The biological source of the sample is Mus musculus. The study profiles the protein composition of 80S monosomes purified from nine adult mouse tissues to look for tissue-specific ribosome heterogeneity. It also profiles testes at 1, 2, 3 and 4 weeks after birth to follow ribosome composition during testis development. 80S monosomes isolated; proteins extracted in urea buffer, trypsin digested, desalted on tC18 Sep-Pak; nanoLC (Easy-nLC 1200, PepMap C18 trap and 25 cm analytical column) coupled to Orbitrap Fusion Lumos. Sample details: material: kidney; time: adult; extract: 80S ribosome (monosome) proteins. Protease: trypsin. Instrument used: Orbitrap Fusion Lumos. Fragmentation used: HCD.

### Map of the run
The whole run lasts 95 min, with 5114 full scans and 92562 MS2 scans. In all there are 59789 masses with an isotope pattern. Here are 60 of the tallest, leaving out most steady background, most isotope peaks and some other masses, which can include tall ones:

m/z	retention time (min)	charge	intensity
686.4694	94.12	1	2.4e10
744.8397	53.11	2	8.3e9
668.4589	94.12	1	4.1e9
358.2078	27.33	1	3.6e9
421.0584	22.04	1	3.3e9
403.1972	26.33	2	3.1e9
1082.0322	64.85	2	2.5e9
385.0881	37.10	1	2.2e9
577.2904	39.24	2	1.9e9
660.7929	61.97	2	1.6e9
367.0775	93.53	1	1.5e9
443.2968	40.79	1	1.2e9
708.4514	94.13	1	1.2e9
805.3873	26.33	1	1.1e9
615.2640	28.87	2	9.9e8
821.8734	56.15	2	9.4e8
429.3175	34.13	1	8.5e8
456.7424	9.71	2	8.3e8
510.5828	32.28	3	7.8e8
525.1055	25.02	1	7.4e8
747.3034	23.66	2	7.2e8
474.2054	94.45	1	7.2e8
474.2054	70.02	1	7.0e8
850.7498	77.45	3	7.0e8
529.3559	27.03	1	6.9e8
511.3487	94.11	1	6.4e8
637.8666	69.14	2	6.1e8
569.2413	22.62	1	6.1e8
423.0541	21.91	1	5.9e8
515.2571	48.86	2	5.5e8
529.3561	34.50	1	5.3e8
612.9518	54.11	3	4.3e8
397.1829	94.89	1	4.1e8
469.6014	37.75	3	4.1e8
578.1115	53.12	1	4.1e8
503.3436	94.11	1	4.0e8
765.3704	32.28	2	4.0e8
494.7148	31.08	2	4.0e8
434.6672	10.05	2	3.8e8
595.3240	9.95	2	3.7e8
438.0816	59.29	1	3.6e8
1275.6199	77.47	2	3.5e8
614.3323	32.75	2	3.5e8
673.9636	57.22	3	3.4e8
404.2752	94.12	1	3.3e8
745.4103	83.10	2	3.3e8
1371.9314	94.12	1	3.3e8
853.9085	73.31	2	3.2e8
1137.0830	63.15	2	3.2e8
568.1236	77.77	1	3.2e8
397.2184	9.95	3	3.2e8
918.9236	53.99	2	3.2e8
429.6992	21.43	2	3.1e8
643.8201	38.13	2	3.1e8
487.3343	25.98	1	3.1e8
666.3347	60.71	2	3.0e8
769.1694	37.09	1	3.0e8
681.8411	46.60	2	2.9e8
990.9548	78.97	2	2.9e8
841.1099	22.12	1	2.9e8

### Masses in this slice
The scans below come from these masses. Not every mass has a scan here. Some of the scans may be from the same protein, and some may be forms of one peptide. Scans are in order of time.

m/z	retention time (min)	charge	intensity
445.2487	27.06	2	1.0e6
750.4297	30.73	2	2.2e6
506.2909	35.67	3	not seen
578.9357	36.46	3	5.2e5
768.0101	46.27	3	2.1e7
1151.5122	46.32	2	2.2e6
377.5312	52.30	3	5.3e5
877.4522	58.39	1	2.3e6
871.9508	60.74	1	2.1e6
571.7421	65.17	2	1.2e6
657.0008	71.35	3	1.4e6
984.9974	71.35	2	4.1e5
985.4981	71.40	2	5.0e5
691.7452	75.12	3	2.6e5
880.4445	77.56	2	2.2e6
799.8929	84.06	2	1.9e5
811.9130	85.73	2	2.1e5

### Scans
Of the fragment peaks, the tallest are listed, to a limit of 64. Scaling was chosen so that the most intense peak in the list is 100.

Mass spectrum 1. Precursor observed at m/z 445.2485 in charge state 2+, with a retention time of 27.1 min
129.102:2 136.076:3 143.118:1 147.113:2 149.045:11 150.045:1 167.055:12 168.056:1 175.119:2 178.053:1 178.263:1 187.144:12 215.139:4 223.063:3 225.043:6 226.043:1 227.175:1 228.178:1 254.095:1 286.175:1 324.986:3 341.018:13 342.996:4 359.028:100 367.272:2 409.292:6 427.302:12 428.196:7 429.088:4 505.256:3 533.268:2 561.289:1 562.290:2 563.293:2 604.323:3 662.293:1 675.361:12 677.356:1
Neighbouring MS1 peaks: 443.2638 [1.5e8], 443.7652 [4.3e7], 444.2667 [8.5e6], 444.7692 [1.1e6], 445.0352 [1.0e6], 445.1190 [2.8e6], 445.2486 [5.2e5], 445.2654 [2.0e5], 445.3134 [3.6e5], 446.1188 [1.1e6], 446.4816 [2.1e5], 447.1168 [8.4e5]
Call: TLAVQAMR - 99%
Protein: a variant or close relative of Methyltransferase like 7A1 (Tmt1a, Q8C6B0)
Interpreted peaks:
- 175.119: y1
- 187.144: a2
- 215.139: b2
- 286.175: b3
- 505.256: y4
- 604.323: y5
- 675.361: y6

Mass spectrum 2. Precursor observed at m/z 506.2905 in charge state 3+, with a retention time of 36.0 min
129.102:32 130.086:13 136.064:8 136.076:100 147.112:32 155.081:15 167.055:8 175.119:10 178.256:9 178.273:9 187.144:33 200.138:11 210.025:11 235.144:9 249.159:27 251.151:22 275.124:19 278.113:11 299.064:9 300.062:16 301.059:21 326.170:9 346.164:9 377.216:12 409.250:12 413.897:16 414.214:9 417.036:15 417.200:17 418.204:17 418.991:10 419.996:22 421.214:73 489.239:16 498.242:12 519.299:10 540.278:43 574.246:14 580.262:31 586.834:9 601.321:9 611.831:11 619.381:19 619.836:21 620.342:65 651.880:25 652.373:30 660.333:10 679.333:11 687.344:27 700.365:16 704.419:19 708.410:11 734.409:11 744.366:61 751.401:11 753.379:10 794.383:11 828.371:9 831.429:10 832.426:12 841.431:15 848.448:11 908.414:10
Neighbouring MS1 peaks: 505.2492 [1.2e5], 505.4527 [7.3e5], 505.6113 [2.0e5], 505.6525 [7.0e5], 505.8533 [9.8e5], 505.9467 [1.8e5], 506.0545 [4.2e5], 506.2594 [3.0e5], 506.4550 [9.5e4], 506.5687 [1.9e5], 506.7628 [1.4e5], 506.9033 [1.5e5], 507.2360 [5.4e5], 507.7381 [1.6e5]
Call: TLVRPHIYGYAVK - 80%
Protein: Methyltransferase like 7A1 (Tmt1a, Q8C6B0), if the peptide is right
Interpreted peaks:
- 129.102: y1-H2O
- 130.086: y1-NH3
- 136.076: Imm-Y
- 147.112: y1
- 187.144: a2
- 409.250: b7^2+
- 414.214: HIY internal
- 519.299: b9^2+
- 700.365: y6
- 704.419: b6
- 708.410: y12^2+

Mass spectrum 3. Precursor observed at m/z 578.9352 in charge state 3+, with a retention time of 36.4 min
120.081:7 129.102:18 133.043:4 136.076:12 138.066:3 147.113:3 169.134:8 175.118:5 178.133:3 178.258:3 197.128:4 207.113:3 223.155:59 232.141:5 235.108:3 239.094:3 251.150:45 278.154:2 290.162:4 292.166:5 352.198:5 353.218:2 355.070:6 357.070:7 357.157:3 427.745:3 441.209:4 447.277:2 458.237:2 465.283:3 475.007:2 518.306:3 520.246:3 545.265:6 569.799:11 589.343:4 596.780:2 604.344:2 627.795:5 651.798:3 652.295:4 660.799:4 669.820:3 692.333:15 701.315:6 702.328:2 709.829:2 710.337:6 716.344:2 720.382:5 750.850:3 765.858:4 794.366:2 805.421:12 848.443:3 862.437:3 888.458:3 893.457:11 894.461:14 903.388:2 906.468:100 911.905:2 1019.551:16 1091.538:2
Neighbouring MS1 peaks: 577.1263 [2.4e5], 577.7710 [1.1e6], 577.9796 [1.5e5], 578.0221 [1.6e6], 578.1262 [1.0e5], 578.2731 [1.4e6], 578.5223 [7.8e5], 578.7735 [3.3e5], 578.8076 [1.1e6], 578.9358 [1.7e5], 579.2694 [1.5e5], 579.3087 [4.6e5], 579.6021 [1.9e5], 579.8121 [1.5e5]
Call: FSVM[+15.9949]YNEQMASQKR - 90%
Protein: Methyltransferase like 7A1 (Tmt1a, Q8C6B0)
Interpreted peaks:
- 120.081: Imm-F
- 136.076: Imm-Y
- 175.118: y1
- 207.113: a2
- 235.108: b2
- 518.306: y4
- 589.343: y5
- 627.795: y10^2+
- 701.315: y11^2+
- 720.382: y6
- 750.850: y12^2+
- 794.366: y13^2+
- 848.443: y7
- 1091.538: y9

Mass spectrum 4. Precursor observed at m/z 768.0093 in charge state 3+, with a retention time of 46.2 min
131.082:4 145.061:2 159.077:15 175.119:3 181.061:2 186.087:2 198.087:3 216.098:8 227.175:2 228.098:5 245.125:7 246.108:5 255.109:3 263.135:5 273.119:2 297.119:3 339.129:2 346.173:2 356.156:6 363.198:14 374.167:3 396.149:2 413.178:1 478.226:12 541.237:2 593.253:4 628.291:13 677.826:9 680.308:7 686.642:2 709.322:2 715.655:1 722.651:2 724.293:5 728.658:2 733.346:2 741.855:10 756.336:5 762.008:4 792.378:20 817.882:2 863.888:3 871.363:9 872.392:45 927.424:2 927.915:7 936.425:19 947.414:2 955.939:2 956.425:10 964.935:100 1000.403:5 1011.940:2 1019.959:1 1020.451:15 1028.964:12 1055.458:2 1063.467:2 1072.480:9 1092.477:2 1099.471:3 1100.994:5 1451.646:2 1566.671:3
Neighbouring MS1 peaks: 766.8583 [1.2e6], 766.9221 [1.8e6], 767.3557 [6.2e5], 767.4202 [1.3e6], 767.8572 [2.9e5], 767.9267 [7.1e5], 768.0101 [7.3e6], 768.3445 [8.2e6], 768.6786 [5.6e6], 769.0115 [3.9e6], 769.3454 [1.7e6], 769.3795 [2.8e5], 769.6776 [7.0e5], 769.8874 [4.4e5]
Call: TGSQGQC[+57.0215]TQVRVEFMDDTSR - 99%
Protein: Small ribosomal subunit protein eS28 (Rps28, P62858)
Interpreted peaks:
- 131.082: a2
- 145.061: GS internal
- 159.077: b2
- 175.119: y1
- 186.087: QG internal
- 198.087: SQ-H2O internal
- 216.098: SQ internal
- 228.098: b3-H2O
- 245.125: y2-NH3
- 246.108: b3
- 255.109: GSQ-H2O internal
- 273.119: GSQ internal
- 346.173: y3-NH3
- 356.156: b4-H2O
- 363.198: y3
- 374.167: b4
- 413.178: b5-H2O
- 478.226: y4
- 541.237: b6-H2O
- 593.253: y5
- 628.291: y10^2+
- 677.826: y11^2+
- 724.293: y6
- 733.346: y12-NH3^2+
- 741.855: y12^2+
- 762.008: parent-H2O^3+
- 792.378: y13^2+
- 863.888: y14-NH3^2+
- 871.363: y7
- 872.392: y14^2+
- 927.424: y15-H2O^2+
- 927.915: y15-NH3^2+
- 936.425: y15^2+
- 956.425: y16-NH3^2+
- 964.935: y16^2+
- 1000.403: y8
- 1011.940: b18-H2O^2+
- 1019.959: y17-H2O^2+
- 1020.451: y17-NH3^2+
- 1028.964: y17^2+
- 1055.458: b19-H2O^2+
- 1063.467: y18-H2O^2+
- 1072.480: y18^2+
- 1092.477: y19-NH3^2+
- 1099.471: y9
- 1100.994: y19^2+

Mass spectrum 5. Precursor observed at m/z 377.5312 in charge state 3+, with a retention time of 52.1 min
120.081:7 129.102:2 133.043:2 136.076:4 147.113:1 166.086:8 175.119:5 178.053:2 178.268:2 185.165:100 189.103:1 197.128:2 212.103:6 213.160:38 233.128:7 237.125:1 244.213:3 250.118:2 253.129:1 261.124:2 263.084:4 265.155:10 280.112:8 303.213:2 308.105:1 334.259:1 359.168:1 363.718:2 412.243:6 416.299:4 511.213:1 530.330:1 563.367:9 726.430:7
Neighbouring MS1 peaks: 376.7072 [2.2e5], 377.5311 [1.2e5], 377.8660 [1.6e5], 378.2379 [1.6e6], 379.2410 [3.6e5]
Call: C[+57.0215]FPYFLKR - 99%
Protein: Methyltransferase like 7A1 (Tmt1a, Q8C6B0)
Interpreted peaks:
- 120.081: Imm-F
- 133.043: a1
- 136.076: Imm-Y
- 175.119: y1
- 280.112: a2
- 303.213: y2
- 308.105: b2
- 363.718: y5^2+
- 412.243: y6^2+
- 416.299: y3
- 563.367: y4
- 726.430: y5

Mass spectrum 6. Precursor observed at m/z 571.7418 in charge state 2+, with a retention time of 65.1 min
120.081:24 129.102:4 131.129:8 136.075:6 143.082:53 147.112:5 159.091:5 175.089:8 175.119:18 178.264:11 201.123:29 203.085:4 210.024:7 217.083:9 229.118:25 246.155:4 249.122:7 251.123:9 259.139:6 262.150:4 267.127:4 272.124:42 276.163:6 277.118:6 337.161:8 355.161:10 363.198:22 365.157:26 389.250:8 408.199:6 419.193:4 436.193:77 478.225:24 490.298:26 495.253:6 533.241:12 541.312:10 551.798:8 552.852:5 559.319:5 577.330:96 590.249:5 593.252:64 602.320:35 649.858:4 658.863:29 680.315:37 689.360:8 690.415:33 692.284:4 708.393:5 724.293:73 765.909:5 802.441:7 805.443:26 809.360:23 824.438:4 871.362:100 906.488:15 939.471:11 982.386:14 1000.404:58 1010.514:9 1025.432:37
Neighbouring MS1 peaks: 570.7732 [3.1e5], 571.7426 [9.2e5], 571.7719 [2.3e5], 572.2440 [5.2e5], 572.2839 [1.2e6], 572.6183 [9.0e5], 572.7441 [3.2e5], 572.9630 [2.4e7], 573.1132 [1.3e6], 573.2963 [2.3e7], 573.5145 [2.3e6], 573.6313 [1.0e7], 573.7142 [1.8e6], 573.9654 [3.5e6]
Compared with scan 4, the neutral mass is about 1159.54 Da lighter. Shared peaks include scan 4's y1, y3, y4, y5, y6, y7 and y8.
Call: [+43.0058]-VEFMDDTSR - 85%
Protein: Small ribosomal subunit protein eS28 (Rps28, P62858)
Interpreted peaks:
- 120.081: Imm-F
- 143.082: b1
- 175.119: y1
- 262.150: y2
- 272.124: b2
- 363.198: y3
- 419.193: b3
- 478.225: y4
- 593.252: y5
- 724.293: y6
- 871.362: y7
- 982.386: y8-H2O
- 1000.404: y8

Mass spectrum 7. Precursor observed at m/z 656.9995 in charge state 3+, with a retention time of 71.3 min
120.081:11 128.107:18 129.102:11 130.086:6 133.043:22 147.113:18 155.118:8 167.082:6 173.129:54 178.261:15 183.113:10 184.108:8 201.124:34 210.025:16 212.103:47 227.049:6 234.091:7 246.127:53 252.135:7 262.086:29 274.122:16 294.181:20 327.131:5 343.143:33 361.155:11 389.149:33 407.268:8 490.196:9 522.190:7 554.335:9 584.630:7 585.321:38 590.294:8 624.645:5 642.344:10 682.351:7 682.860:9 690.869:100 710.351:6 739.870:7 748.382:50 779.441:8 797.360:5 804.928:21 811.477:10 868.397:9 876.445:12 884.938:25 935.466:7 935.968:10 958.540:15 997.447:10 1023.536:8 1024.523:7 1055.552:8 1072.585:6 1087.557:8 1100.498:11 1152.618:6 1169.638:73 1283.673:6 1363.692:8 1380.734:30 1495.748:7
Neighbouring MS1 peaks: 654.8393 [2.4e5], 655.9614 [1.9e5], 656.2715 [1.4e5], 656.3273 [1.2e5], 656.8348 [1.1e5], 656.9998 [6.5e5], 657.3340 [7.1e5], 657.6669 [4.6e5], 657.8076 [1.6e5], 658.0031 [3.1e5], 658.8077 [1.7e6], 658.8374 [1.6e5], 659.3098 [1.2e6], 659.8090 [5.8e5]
Call: VTC[+57.0215]IDPNPNFEKFLFK - 99%
Protein: Methyltransferase like 7A1 (Tmt1a, Q8C6B0)
Interpreted peaks:
- 120.081: Imm-F
- 129.102: y1-H2O
- 130.086: y1-NH3
- 133.043: Imm-C(cam)
- 147.113: y1
- 173.129: a2
- 183.113: b2-H2O
- 184.108: PN-CO internal
- 201.124: b2
- 212.103: PN internal
- 234.091: TC[+57.0215]-CO internal
- 246.127: C[+57.0215]I-CO internal
- 262.086: TC[+57.0215] internal
- 274.122: C[+57.0215]I internal
- 294.181: y2
- 327.131: DPN internal
- 343.143: b3-H2O
- 361.155: b3
- 389.149: C[+57.0215]ID internal
- 407.268: y3
- 490.196: TC[+57.0215]ID internal
- 554.335: y4
- 585.321: y9^2+
- 590.294: y14^3+
- 642.344: y10^2+
- 682.351: y11-NH3^2+
- 690.869: y11^2+
- 739.870: y12-NH3^2+
- 748.382: y12^2+
- 804.928: y13^2+
- 811.477: y6
- 884.938: y14^2+
- 935.466: y15^2+
- 935.968: y15^2+ 13C
- 958.540: y7
- 1055.552: y8-NH3
- 1072.585: y8
- 1152.618: y9-NH3
- 1169.638: y9
- 1283.673: y10
- 1380.734: y11
- 1495.748: y12

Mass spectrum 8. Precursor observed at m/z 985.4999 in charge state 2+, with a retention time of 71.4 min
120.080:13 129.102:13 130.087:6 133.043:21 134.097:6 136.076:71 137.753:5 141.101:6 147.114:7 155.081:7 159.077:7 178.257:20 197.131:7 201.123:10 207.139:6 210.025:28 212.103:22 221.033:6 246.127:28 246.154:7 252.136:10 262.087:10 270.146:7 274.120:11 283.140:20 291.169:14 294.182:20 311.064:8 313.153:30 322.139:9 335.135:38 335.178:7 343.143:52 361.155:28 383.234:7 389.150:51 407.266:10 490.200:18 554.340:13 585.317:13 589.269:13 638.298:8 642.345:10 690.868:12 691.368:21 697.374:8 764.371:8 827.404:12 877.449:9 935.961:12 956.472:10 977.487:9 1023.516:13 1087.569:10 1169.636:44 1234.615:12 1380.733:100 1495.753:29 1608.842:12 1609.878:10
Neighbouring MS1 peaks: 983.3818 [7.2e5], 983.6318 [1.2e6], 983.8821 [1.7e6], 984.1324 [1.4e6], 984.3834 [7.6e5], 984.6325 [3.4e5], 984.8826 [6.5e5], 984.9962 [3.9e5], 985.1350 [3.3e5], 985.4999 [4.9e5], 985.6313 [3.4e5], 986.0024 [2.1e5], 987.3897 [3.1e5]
Call: VTC[+57.0215]IDPNPNFEKFLFK at M+1 - 99%
Protein: Methyltransferase like 7A1 (Tmt1a, Q8C6B0)
Interpreted peaks:
- 120.080: Imm-F
- 129.102: y1-H2O
- 130.087: y1-NH3
- 133.043: Imm-C(cam)
- 147.114: y1
- 201.123: b2
- 294.182: y2
- 343.143: b3-H2O
- 361.155: b3
- 389.150: C[+57.0215]ID internal
- 407.266: y3
- 490.200: TC[+57.0215]ID internal
- 554.340: y4
- 585.317: y9^2+
- 589.269: b5
- 642.345: y10^2+
- 690.868: y11^2+
- 691.368: y11^2+ 13C
- 1169.636: y9
- 1380.733: y11
- 1495.753: y12
- 1608.842: y13

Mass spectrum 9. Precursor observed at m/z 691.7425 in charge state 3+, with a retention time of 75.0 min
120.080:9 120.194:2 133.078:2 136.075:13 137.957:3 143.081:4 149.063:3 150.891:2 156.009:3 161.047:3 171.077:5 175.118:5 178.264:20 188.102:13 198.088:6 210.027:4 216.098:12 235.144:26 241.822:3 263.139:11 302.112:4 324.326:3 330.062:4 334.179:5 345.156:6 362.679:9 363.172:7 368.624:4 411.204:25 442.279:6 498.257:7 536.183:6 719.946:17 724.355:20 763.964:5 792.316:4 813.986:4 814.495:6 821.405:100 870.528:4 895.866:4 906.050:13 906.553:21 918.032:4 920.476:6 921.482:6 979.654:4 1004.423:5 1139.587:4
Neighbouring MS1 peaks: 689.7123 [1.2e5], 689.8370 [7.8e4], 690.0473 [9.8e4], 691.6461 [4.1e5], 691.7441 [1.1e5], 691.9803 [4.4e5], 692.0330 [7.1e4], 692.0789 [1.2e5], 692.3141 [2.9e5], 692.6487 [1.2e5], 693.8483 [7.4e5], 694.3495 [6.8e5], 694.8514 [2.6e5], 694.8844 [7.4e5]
Call: YVALTSPGPHALLLVVPLGR - 90%
Protein: GTPase IMAP family member 4 (Gimap4, Q99JY3)
Interpreted peaks:
- 136.075: Imm-Y
- 175.118: y1
- 235.144: a2
- 263.139: b2
- 334.179: b3
- 442.279: y4
- 719.946: y14^2+
- 813.986: y16^2+
- 870.528: y17^2+
- 906.050: y18^2+
- 906.553: y18^2+ 13C
Looks chimeric with: NTFWDVDGSMVPPEWHR, charge 3, m/z 691.65; its peaks: b2 216.098, y3 498.257, y5 724.355, y6 821.405, y7 920.476

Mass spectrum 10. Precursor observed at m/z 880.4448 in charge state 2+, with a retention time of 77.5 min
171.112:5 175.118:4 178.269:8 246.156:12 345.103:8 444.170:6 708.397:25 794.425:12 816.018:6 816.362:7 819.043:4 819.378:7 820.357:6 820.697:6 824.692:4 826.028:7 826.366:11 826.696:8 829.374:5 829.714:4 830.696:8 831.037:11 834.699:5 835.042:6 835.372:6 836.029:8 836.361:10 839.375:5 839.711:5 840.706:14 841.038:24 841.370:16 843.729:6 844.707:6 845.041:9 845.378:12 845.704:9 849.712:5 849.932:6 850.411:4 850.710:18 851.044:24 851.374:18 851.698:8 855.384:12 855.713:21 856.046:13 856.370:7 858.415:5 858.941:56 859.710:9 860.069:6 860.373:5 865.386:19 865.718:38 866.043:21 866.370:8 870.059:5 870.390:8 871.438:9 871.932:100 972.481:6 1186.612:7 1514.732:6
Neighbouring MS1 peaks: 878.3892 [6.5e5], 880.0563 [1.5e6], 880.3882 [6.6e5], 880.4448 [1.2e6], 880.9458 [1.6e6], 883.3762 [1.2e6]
Call: [+43.0058]-EGDVLTLLESEREAR - 40%
Protein: Small ribosomal subunit protein eS28 (Rps28, P62858), if the peptide is right
Interpreted peaks:
- 175.118: y1
- 246.156: y2
- 345.103: b3
- 444.170: b4
- 708.397: y12^2+
- 794.425: y14^2+
- 858.415: y7-H2O
- 871.438: parent-H2O^2+
- 871.932: parent-NH3^2+
- 972.481: y8-NH3
- 1186.612: y10-NH3
- 1514.732: b13

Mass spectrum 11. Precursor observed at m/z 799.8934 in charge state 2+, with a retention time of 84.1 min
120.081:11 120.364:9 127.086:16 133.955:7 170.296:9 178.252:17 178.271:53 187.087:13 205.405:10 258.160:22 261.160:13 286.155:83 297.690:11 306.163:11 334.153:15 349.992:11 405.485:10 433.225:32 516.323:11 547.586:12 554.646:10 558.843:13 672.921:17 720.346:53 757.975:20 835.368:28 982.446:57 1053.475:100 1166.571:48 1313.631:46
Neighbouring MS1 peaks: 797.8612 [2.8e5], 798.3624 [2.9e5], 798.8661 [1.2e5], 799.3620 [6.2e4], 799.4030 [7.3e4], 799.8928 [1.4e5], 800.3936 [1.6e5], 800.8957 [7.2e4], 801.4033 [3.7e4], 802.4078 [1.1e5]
Call: VWFLAFDGC[+57.0215]NLTR - 99%
Protein: a variant or close relative of Methyltransferase like 7A1 (Tmt1a, Q8C6B0)
Interpreted peaks:
- 120.081: Imm-F
- 258.160: a2
- 261.160: FL internal
- 286.155: b2
- 334.153: WF internal
- 433.225: b3
- 720.346: y6
- 835.368: y7
- 982.446: y8
- 1053.475: y9
- 1166.571: y10
- 1313.631: y11

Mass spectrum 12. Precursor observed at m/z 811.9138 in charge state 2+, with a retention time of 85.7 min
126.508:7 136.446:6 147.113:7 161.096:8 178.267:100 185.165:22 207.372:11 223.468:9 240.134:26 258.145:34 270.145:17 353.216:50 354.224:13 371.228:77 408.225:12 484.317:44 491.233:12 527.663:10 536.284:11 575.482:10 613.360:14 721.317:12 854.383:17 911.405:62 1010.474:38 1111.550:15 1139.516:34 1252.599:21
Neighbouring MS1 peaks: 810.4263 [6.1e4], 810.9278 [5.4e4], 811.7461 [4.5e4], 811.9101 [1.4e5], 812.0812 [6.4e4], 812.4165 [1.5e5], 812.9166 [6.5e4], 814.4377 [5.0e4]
Call: [+43.0058]-LTLLEVGC[+57.0215]GTGANFK - 90%
Protein: Methyltransferase like 7A1 (Tmt1a, Q8C6B0)
Interpreted peaks:
- 147.113: y1
- 240.134: b2-H2O
- 258.145: b2
- 353.216: b3-H2O
- 371.228: b3
- 408.225: y3
- 484.317: b4
- 536.284: y5
- 613.360: b5
- 854.383: y8
- 911.405: y9
- 1010.474: y10
- 1139.516: y11
- 1252.599: y12

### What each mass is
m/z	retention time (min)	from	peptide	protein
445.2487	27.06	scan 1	TLAVQAMR	a variant or close relative of Tmt1a
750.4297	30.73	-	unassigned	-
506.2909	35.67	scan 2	TLVRPHIYGYAVK (uncertain)	Tmt1a, if the peptide is right
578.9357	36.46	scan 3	FSVM[+15.9949]YNEQMASQKR	Tmt1a
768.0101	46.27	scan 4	TGSQGQC[+57.0215]TQVRVEFMDDTSR	Rps28
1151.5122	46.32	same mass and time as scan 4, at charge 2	TGSQGQC[+57.0215]TQVRVEFMDDTSR	Rps28
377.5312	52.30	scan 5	C[+57.0215]FPYFLKR	Tmt1a
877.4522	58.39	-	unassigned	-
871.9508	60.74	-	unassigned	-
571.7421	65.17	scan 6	[+43.0058]-VEFMDDTSR	Rps28
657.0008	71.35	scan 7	VTC[+57.0215]IDPNPNFEKFLFK	Tmt1a
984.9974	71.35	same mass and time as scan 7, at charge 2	VTC[+57.0215]IDPNPNFEKFLFK	Tmt1a
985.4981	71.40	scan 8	VTC[+57.0215]IDPNPNFEKFLFK at M+1	Tmt1a
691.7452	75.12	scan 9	YVALTSPGPHALLLVVPLGR	Gimap4
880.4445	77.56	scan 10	[+43.0058]-EGDVLTLLESEREAR (only a guess)	Rps28, if the peptide is right
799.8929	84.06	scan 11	VWFLAFDGC[+57.0215]NLTR	a variant or close relative of Tmt1a
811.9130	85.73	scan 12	[+43.0058]-LTLLEVGC[+57.0215]GTGANFK	Tmt1a

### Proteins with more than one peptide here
- Scans 1, 3, 5, 7, 8, 11 and 12: 6 peptides of Methyltransferase like 7A1 (Tmt1a, Q8C6B0) or of its close relatives. Scan 2 may belong here too.
- Scans 4 and 6: 2 peptides of Small ribosomal subunit protein eS28 (Rps28, P62858). These scans cover residues 21-40 of its 69 residues. Scan 10 may belong here too.